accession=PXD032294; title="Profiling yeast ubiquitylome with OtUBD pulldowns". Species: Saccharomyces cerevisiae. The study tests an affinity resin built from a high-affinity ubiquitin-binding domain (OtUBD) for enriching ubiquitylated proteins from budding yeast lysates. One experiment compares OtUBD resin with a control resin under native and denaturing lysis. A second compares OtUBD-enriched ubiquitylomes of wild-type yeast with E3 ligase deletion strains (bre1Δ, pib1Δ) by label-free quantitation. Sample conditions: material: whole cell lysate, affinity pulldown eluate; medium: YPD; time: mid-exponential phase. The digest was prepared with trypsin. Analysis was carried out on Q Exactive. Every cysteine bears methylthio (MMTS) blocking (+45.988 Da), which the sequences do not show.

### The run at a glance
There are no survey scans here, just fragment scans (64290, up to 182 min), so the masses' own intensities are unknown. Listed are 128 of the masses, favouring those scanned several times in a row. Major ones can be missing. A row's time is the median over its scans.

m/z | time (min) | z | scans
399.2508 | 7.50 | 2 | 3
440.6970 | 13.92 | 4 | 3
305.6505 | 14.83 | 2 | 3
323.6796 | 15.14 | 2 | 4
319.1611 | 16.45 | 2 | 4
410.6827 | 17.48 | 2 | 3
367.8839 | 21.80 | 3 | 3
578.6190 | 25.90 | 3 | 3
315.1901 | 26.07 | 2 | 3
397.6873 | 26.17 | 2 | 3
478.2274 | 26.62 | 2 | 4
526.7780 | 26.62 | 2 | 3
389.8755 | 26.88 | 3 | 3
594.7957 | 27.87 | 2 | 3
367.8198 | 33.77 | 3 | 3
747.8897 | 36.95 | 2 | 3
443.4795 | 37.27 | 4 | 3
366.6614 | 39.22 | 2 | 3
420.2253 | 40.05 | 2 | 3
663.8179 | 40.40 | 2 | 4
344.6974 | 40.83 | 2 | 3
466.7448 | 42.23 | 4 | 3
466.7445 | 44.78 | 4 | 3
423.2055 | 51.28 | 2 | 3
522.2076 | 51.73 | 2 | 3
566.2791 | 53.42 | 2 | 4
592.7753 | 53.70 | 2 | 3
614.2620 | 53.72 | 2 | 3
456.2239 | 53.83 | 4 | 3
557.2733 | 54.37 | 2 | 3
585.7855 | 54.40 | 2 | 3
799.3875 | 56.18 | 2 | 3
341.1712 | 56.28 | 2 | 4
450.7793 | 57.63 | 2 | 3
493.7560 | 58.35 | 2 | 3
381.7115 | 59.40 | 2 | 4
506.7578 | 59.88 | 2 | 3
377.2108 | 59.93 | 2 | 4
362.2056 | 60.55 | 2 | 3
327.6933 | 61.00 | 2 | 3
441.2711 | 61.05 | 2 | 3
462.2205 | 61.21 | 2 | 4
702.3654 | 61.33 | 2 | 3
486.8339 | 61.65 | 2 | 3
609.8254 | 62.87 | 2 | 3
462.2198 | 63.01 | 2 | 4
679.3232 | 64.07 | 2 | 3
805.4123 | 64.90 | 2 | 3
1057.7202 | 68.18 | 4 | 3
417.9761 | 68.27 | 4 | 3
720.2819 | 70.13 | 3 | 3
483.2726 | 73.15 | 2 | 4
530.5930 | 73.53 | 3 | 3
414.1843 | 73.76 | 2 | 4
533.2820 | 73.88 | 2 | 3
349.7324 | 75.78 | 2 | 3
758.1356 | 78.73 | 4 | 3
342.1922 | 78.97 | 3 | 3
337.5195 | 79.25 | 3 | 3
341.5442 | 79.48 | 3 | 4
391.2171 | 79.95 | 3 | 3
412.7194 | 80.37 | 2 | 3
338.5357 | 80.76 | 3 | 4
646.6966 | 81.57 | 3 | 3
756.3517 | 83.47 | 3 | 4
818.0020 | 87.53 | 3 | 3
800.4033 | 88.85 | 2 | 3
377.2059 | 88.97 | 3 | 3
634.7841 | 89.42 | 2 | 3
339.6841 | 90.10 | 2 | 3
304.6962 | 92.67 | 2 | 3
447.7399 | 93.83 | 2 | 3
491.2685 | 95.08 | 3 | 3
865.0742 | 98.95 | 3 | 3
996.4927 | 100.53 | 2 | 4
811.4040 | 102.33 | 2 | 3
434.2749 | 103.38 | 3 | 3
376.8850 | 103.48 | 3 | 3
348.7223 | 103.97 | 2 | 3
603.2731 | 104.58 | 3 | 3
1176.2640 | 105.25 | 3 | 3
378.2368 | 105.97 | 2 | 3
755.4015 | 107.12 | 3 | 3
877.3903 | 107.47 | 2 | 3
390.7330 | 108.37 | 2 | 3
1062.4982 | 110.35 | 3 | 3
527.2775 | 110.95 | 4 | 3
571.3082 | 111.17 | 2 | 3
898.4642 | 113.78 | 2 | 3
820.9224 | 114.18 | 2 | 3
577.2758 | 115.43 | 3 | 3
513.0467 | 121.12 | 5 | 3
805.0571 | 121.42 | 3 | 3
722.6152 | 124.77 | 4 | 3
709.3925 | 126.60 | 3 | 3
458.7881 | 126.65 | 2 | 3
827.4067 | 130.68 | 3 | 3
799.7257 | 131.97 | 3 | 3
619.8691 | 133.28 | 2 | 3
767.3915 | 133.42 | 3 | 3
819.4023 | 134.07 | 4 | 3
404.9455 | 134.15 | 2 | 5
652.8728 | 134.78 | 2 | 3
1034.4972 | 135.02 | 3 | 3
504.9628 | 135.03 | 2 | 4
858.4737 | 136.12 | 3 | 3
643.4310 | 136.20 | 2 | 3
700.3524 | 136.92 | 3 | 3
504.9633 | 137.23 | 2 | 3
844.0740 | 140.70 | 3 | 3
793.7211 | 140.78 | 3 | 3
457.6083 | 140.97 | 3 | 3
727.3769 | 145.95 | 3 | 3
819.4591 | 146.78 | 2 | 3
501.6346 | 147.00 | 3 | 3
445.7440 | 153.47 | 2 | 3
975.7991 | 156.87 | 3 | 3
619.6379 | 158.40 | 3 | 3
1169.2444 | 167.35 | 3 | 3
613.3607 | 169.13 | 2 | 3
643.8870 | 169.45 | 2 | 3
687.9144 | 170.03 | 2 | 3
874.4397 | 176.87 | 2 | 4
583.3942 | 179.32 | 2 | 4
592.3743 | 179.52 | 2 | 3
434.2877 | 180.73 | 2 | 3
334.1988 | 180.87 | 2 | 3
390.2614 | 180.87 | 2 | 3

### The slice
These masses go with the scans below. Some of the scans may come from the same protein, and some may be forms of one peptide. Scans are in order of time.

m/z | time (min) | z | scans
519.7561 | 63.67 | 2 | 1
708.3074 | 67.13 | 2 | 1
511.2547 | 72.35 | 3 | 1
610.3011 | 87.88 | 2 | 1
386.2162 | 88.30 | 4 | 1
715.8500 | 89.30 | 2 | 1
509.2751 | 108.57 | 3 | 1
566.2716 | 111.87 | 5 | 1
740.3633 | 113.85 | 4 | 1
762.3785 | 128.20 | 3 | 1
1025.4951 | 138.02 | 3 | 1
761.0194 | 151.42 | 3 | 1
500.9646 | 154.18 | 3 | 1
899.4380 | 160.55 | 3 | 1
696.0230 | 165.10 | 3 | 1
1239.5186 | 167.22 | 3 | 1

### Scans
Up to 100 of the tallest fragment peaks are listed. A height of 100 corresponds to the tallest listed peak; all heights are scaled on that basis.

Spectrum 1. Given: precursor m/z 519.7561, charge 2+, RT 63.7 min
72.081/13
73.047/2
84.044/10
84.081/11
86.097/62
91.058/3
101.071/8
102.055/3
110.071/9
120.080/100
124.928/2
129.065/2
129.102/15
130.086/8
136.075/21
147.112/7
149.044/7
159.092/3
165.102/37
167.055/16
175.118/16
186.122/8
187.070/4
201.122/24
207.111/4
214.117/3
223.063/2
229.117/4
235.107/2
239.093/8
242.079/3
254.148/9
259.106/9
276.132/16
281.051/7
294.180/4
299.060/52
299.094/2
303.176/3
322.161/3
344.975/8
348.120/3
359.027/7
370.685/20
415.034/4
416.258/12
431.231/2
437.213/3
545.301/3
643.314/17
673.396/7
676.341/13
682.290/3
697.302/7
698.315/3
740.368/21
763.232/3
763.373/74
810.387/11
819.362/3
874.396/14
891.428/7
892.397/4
Fragment matches: 84.044 imm(E-H2O), 86.097 imm(L/I), 101.071 imm(Q), 102.055 imm(E), 120.080 imm(F), 175.118 y1, 259.106 b2-NH3, 276.132 b2, 303.176 y2, 348.120 int(SME), 416.258 y3, 437.213 y7-H2O++, 545.301 y4, 676.341 y5, 763.373 y6, 874.396 y7-NH3, 891.428 y7
Best hit: FQSMELQR
Confidence: near certain
Other candidates: none
Source protein: Replication factor A protein 1 (RFA1, P22336)

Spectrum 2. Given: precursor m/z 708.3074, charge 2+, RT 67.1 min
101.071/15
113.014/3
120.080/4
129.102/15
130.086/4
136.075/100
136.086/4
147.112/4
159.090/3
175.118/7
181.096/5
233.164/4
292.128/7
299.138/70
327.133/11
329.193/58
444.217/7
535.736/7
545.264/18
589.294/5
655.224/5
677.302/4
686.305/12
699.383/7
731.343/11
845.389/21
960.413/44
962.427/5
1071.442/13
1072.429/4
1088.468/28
Fragment matches: none made
Best hit: unknown

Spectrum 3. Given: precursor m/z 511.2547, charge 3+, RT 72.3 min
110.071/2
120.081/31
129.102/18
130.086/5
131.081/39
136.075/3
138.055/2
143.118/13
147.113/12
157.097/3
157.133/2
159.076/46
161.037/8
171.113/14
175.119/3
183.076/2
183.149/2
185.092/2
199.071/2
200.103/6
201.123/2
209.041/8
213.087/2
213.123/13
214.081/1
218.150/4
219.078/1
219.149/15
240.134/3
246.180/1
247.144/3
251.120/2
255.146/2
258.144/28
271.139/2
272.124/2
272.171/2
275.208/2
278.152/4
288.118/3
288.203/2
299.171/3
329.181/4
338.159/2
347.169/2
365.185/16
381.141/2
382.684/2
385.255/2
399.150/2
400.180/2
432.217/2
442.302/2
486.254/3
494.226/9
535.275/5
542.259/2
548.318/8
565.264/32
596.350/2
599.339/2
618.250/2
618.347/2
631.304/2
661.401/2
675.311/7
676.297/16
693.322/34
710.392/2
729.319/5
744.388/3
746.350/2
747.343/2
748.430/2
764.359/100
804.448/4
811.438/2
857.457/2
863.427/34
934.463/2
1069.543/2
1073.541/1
Fragment matches: 110.071 imm(H), 120.081 imm(F), 129.102 y1-H2O, 130.086 y1-NH3, 147.113 y1, 201.123 y2-NH3, 218.150 y2, 219.149 a2, 247.144 b2, 535.275 y9++, 542.259 b5-H2O, 596.350 y5, 693.322 b12++, 710.392 y6, 857.457 y7, 1069.543 y9
Best hit: FVESPDFNHQIAK
Confidence: near certain
Other candidates: none
Source protein: Serine/threonine-protein phosphatase 2A 56 kDa regulatory subunit delta isoform (RTS1, P38903)

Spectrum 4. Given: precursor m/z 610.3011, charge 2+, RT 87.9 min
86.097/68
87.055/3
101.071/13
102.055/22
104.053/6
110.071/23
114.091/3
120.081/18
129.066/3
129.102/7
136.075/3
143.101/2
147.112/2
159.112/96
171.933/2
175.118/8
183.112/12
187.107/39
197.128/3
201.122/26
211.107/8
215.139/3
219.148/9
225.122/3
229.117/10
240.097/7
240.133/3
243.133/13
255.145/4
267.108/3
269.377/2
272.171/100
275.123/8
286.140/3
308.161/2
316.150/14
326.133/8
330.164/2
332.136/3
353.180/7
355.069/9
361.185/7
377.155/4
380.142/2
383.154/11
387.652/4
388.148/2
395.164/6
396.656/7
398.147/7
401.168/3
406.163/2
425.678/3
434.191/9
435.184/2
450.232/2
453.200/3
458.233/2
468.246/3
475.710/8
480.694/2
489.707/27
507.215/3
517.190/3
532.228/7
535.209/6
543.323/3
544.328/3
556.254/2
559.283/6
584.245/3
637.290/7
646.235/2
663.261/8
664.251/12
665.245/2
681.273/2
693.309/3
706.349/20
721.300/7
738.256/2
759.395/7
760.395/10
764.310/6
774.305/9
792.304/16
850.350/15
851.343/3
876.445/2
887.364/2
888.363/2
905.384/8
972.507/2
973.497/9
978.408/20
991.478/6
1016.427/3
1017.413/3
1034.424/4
Fragment matches: 86.097 imm(L/I), 102.055 a1, 120.081 imm(F), 175.118 y1, 201.122 a2, 211.107 b2-H2O, 229.117 b2, 255.145 y2-NH3, 272.171 y2, 286.140 int(DGI), 316.150 a3, 326.133 b3-H2O, 383.154 b4-H2O, 401.168 b4, 435.184 int(FTAD), 458.233 y4, 559.283 y5, 706.349 y6, 876.445 y8, 991.478 y9
Best hit: EVDGIFTADPR
Confidence: near certain
Other candidates: none
Source protein: Aspartokinase (HOM3, P10869)

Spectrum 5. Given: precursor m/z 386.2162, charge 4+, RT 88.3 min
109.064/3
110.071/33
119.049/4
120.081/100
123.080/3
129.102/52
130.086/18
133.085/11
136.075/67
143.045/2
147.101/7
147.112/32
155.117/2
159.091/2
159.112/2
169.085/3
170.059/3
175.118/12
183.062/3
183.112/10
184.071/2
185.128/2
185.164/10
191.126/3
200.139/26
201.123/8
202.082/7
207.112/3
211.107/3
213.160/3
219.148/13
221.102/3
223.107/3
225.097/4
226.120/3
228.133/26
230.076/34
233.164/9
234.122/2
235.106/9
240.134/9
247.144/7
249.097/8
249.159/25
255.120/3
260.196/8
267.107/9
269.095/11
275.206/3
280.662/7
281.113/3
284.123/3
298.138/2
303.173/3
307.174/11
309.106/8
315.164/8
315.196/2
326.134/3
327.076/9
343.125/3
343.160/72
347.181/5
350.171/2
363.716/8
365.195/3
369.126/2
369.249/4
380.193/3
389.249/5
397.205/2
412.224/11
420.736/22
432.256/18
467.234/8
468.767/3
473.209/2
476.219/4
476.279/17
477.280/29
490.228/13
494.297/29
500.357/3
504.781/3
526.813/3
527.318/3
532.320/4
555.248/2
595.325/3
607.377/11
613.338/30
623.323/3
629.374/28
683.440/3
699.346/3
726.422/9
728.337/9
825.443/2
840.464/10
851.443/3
Fragment matches: 110.071 imm(H), 120.081 imm(F), 129.102 y1-H2O, 130.086 y1-NH3, 147.112 y1, 185.164 int(VI-CO), 200.139 int(IN-CO), 202.082 a2, 213.160 int(VI), 219.148 int(FV-CO), 225.097 int(HS), 228.133 int(IN), 230.076 b2, 247.144 int(FV), 275.206 y2, 307.174 y5++, 315.164 a3, 326.134 b3-NH3, 343.160 b3, 363.716 y6++, 365.195 int(NIH), 389.249 y3, 412.224 y7-NH3++, 420.736 y7++, 467.234 int(HSNK), 468.767 y8-NH3++, 476.279 y4, 477.280 y8++, 490.228 b4, 526.813 y9++, 527.318 y9++ M+1, 595.325 y5-H2O, 613.338 y5, 726.422 y6, 840.464 y7
Best hit: NDIFVINIHSNKK
Confidence: near certain
Other candidates: none
Source protein: Aspartokinase (HOM3, P10869)

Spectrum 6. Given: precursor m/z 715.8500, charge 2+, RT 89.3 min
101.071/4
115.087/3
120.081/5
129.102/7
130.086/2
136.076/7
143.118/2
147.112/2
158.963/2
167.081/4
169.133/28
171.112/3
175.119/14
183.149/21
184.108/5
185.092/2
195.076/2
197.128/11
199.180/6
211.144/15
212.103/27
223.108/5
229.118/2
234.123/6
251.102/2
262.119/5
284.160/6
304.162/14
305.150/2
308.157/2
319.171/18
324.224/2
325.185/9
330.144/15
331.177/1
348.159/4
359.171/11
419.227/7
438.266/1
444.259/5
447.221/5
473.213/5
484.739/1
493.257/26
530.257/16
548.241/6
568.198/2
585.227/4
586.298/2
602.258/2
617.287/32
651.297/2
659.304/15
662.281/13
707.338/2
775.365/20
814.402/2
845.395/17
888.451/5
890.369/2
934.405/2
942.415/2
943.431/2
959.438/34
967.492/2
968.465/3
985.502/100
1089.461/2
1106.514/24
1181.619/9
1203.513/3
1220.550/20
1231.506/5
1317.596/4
Fragment matches: 120.081 imm(F), 175.119 y1, 183.149 a2, 211.144 b2, 284.160 int(VSP), 304.162 y2, 308.157 b3-NH3, 325.185 b3, 359.171 int(PNF), 473.213 int(PNFN), 530.257 y4, 586.298 b5, 602.258 y10-NH3++, 617.287 y5, 659.304 y11++, 707.338 parent-NH3++, 814.402 b7, 845.395 y7, 942.415 y8-NH3, 959.438 y8, 1106.514 y9, 1203.513 y10-NH3, 1220.550 y10, 1317.596 y11
Best hit: LPNFNEVSPEER
Confidence: near certain
Other candidates: none
Source protein: Serine/threonine-protein phosphatase 2A 56 kDa regulatory subunit delta isoform (RTS1, P38903)

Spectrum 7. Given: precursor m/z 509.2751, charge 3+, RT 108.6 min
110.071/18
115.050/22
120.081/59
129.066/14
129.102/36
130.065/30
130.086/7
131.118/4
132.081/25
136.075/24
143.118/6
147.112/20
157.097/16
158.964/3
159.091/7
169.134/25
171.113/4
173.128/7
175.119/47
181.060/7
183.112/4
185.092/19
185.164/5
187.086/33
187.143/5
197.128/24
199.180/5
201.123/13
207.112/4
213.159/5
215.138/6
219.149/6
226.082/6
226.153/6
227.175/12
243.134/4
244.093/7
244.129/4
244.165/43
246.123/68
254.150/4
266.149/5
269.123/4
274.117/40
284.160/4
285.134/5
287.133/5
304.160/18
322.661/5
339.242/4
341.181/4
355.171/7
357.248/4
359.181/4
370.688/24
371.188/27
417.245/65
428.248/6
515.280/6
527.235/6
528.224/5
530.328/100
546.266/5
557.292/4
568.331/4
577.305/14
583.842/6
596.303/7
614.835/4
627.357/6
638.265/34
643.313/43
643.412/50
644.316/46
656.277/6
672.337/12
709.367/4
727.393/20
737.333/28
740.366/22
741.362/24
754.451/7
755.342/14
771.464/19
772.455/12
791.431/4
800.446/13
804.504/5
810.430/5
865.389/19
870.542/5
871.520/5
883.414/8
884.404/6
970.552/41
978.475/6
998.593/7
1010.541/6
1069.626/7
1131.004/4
Fragment matches: 110.071 imm(H), 120.081 imm(F), 175.119 y1, 226.082 b2-H2O, 244.093 b2, 287.133 y2-NH3, 304.160 y2, 417.245 y3, 428.248 y10+++, 527.235 int(NFHQ), 528.224 b4, 530.328 y4, 568.331 y9++, 638.265 b5-H2O, 643.412 y5, 656.277 b5, 737.333 b6-H2O, 754.451 y6-NH3, 755.342 b6, 771.464 y6, 865.389 b7-H2O, 870.542 y7, 883.414 b7, 978.475 b8-H2O, 998.593 y8
Best hit: ENFHQVQILLER
Confidence: near certain
Other candidates: none
Source protein: Exocyst complex component SEC8 (SEC8, P32855)

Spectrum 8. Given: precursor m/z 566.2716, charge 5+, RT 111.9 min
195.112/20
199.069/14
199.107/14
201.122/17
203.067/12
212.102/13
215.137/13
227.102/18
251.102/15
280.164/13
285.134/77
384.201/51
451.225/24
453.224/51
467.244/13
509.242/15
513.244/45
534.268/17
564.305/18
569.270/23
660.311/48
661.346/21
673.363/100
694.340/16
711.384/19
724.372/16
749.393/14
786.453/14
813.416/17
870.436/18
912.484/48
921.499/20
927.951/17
Fragment matches: 285.134 b2, 384.201 b3, 513.244 b4, 660.311 b5, 694.340 y17+++, 870.436 y14++, 927.951 y15++
Best hit: FHVEFSPEDYENEKRPEFGTTLR
Confidence: very likely
Other candidates: none
Source protein: Ergosterol biosynthesis protein 29 (ERG29, P40207)

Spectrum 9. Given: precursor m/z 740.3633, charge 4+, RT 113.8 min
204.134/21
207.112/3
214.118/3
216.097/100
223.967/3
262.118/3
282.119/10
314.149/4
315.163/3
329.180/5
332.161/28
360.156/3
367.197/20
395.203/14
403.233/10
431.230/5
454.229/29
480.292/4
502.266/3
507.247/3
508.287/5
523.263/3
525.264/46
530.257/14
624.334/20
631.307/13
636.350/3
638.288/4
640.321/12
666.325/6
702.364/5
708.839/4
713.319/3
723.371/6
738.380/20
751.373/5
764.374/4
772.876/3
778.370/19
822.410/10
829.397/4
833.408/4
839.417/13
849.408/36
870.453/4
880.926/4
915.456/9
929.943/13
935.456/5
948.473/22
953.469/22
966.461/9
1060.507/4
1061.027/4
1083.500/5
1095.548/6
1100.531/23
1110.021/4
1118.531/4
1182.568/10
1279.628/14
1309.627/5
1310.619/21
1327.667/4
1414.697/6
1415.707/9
Fragment matches: 204.134 y2, 214.118 int(VN), 216.097 b2, 262.118 int(FN), 282.119 int(GSH), 315.163 int(SQV), 329.180 b3, 367.197 y3, 395.203 int(IGSH), 454.229 y4, 507.247 y5-H2O, 525.264 y5, 624.334 y6, 631.307 b12-NH3++, 723.371 b7, 738.380 y7, 772.876 b14++, 822.410 y8-NH3, 829.397 y22+++, 839.417 y8, 929.943 b17++, 935.456 y9-H2O, 953.469 y9, 966.461 b9, 1060.507 b19++, 1083.500 y10-NH3, 1100.531 y10, 1110.021 y20-NH3++, 1118.531 y20++, 1182.568 y11-NH3, 1310.619 y12-NH3, 1327.667 y12, 1414.697 y13, 1415.707 y13 M+1
Best hit: SQIGSHLQDVVNEHSQVFNTNVASYGK
Confidence: near certain
Other candidates: none
Source protein: Exocyst complex component SEC8 (SEC8, P32855)

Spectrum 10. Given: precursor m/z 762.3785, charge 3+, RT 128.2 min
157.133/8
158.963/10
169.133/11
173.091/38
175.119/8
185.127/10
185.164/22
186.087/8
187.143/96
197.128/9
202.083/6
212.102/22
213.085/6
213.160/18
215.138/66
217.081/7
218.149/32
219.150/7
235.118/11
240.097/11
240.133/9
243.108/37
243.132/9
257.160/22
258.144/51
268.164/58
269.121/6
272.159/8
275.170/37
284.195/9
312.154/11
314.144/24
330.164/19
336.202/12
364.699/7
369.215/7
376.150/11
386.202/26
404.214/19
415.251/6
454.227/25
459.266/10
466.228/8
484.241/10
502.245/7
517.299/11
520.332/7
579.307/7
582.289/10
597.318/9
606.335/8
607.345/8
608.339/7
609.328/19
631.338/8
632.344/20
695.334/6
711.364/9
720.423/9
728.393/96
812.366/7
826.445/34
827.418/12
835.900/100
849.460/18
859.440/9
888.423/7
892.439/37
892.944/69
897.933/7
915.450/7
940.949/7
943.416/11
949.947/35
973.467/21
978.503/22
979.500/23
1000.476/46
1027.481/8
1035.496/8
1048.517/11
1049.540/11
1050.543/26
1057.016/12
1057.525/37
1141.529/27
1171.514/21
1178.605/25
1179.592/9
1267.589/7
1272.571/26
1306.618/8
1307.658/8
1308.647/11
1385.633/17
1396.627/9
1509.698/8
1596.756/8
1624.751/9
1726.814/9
Fragment matches: 173.091 b2, 257.160 y2-H2O, 258.144 y2-NH3, 268.164 b3-H2O, 275.170 y2, 312.154 int(LTD-H2O), 330.164 int(LTD), 364.699 y6++, 369.215 b4-H2O, 386.202 y3-H2O, 404.214 y3, 454.227 int(PNLE), 484.241 b5-H2O, 502.245 b5, 517.299 y4, 582.289 int(PNLEQ), 597.318 b6-H2O, 631.338 y5, 711.364 y6-NH3, 728.393 y6, 812.366 int(PERWEN), 835.900 y13++, 859.440 y7, 892.439 y14++, 892.944 y14++ M+1, 940.949 y15-H2O++, 949.947 y15++, 973.467 y8, 1000.476 y16++, 1048.517 y17-NH3++, 1057.016 y17++
Best hit: ATLTDLPERWENMPNLEQK
Confidence: near certain
Other candidates: none
Source protein: Cytochrome c oxidase subunit 5B, mitochondrial (COX5B, P00425)

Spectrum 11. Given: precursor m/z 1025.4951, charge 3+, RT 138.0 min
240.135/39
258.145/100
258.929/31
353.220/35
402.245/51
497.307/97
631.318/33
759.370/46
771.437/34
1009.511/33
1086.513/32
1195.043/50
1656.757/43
Fragment matches: 240.135 b3-H2O, 258.145 b3, 353.220 b4-H2O, 402.245 y3, 631.318 y5, 759.370 y6, 1009.511 y8, 1086.513 y19++, 1656.757 y14
Best hit: GLSINSLSETQQSAMNSSLDHLQNDLNR isolated at M+2
Confidence: very likely
Other candidates: none
Source protein: Exocyst complex component SEC8 (SEC8, P32855)

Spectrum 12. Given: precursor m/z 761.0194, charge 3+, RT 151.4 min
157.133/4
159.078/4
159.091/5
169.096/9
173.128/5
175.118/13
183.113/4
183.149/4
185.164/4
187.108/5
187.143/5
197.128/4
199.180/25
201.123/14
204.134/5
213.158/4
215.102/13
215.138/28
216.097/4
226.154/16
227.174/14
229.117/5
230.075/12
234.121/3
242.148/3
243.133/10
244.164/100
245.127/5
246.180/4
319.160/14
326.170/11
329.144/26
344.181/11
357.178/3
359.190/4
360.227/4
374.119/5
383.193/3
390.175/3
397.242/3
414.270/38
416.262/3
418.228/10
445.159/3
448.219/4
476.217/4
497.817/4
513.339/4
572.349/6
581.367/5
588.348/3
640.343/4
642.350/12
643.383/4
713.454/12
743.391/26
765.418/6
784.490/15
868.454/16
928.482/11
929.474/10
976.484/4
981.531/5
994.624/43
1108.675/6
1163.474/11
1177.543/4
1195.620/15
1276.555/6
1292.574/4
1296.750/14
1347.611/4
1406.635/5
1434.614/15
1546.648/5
Fragment matches: 187.108 a2, 215.102 b2, 226.154 y2-H2O, 244.164 y2, 326.170 int(LDP), 329.144 b3, 359.190 y3, 390.175 int(NFQ), 448.219 a4, 476.217 b4, 713.454 y6, 784.490 y7, 1177.543 y10, 1292.574 y11, 1406.635 y12
Best hit: VDNFQSALNDCDEAIKLDPK
Confidence: near certain
Other candidates: none
Source protein: Serine/threonine-protein phosphatase T (PPT1, P53043)
Likely co-fragmented peptide: LISTNPLASLVPAVK/2 at m/z 761.96, with 227.174 b2, 246.180 y2, 414.270 y4, 513.339 y5, 994.624 y10, 1108.675 y11, 1296.750 y13

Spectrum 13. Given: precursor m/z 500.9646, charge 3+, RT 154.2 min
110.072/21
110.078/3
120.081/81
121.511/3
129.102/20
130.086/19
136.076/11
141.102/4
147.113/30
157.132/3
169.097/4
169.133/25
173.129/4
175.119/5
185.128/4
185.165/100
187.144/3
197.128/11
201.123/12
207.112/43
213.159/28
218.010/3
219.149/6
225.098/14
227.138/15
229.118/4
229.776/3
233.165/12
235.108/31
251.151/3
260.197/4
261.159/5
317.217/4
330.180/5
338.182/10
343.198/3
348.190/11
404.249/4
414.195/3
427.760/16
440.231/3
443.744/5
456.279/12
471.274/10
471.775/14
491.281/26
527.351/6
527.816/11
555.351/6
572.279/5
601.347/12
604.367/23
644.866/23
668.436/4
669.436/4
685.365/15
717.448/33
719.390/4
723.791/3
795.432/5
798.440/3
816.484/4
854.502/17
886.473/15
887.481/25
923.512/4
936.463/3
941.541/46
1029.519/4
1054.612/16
Fragment matches: 110.072 imm(H), 120.081 imm(F), 129.102 y1-H2O, 130.086 y1-NH3, 147.113 y1, 173.129 int(LS-CO), 185.165 a2, 201.123 int(LS), 207.112 int(SF-CO), 213.159 b2, 225.098 int(SH), 233.165 int(FL-CO), 235.108 int(SF), 251.151 int(HL), 260.197 y2, 261.159 int(FL), 317.217 y3, 330.180 int(LSF-H2O), 338.182 int(LSH), 348.190 int(LSF), 404.249 y4, 427.760 y8++, 471.274 y9++, 491.281 y5, 527.816 y10++, 601.347 y11++, 604.367 y6, 644.866 y12++, 717.448 y7, 854.502 y8, 941.541 y9, 1054.612 y10
Best hit: VLSFLSHLISSGIK
Confidence: near certain
Other candidates: none
Source protein: Hsp70 nucleotide exchange factor FES1 (FES1, P38260)

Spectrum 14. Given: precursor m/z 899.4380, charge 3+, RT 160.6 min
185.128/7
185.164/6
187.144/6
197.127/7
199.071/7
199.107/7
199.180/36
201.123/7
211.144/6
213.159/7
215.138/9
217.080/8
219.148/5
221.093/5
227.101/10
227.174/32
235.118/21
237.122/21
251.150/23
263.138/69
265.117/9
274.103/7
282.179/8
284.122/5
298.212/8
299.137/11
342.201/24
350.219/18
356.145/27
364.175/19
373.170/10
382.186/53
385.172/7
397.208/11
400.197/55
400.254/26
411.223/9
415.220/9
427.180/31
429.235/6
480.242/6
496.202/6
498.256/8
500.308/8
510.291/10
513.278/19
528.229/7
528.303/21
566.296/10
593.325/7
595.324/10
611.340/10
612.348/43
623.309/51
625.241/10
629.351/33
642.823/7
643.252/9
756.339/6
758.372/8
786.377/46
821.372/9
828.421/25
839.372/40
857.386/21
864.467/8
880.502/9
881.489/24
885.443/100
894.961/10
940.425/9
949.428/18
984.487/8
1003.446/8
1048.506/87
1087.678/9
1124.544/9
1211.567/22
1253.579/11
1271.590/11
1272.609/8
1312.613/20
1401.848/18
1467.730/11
Fragment matches: 185.164 int(VI-CO), 187.144 int(LT-CO), 197.127 int(LT-H2O), 199.071 int(SE-H2O), 199.107 int(TP), 199.180 a2, 201.123 int(VT), 213.159 int(VI), 215.138 int(LT), 217.080 int(SE), 221.093 int(YG), 227.101 int(PE), 227.174 b2, 235.118 int(HP), 237.122 int(TY-CO), 251.150 int(IH), 263.138 y2, 265.117 int(TY), 274.103 int(GSE), 342.201 b3, 350.219 int(VIH), 356.145 int(PEE), 373.170 int(GSEV), 382.186 y3-H2O, 400.197 y3, 411.223 b4-H2O, 415.220 int(LDSV), 427.180 int(PEEA), 429.235 b4, 500.308 a5, 510.291 b5-H2O, 513.278 y4, 528.303 b5, 611.340 b6-H2O, 612.348 y5, 629.351 b6, 643.252 int(PEEASE), 828.421 y7, 885.443 y8, 984.487 b9, 1048.506 y9, 1124.544 b11-H2O, 1211.567 y10, 1253.579 b12-H2O, 1271.590 b12, 1312.613 y11
Best hit: LLDSVTPEEASELTYYGSEVIHPF
Confidence: near certain
Other candidates: none
Source protein: Aspartokinase (HOM3, P10869)

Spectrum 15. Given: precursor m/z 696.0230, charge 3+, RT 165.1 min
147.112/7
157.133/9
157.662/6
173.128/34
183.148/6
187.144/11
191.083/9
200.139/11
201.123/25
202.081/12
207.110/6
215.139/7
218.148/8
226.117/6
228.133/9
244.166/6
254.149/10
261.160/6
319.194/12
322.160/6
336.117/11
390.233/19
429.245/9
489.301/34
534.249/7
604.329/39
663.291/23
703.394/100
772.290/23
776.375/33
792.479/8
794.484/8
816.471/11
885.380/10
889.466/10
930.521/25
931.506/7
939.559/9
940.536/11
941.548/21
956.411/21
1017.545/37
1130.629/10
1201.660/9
Fragment matches: 147.112 y1, 191.083 a2, 200.139 y2-H2O, 201.123 y2-NH3, 202.081 int(SN), 218.148 y2, 228.133 int(NI), 261.160 int(FI), 319.194 y3, 390.233 y4, 489.301 y5, 604.329 y6, 703.394 y7, 772.290 b7, 816.471 y8, 885.380 b8, 930.521 y9, 956.411 b9, 1017.545 y10, 1130.629 y11, 1201.660 y12
Best hit: MSSFGDFIALSNIVDVATAK
Confidence: near certain
Other candidates: none
Source protein: Bifunctional purine biosynthesis protein ADE16 (ADE16, P54113)

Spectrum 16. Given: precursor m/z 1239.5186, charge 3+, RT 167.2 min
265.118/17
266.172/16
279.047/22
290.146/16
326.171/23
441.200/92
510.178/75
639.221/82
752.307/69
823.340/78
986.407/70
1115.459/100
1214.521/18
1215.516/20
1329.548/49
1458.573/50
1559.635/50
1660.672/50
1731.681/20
Fragment matches: none made
Best hit: unassigned

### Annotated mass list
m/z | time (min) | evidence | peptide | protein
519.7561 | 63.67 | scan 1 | FQSMELQR | RFA1
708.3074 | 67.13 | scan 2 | unknown | -
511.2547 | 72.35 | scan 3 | FVESPDFNHQIAK | RTS1
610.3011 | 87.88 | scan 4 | EVDGIFTADPR | HOM3
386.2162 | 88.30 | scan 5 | NDIFVINIHSNKK | HOM3
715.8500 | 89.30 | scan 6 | LPNFNEVSPEER | RTS1
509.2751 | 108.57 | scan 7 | ENFHQVQILLER | SEC8
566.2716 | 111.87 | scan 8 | FHVEFSPEDYENEKRPEFGTTLR | ERG29
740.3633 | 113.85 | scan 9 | SQIGSHLQDVVNEHSQVFNTNVASYGK | SEC8
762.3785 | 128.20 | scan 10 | ATLTDLPERWENMPNLEQK | COX5B
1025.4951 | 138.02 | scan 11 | GLSINSLSETQQSAMNSSLDHLQNDLNR isolated at M+2 | SEC8
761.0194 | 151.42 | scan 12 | VDNFQSALNDCDEAIKLDPK | PPT1
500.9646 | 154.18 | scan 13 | VLSFLSHLISSGIK | FES1
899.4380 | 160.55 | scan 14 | LLDSVTPEEASELTYYGSEVIHPF | HOM3
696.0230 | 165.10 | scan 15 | MSSFGDFIALSNIVDVATAK | ADE16
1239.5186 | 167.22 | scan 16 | unknown | -

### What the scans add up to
- Scans 3 and 6: 2 peptides of Serine/threonine-protein phosphatase 2A 56 kDa regulatory subunit delta isoform (RTS1, P38903). These scans cover residues 277-288 and 393-405 of its 757 residues.
- Scans 4, 5 and 14: 3 peptides of Aspartokinase (HOM3, P10869). These scans cover residues 254-264, 271-294 and 360-372 of its 527 residues.
- Scans 7, 9 and 11: 3 peptides of Exocyst complex component SEC8 (SEC8, P32855). These scans cover residues 14-41, 83-109 and 179-190 of its 1065 residues.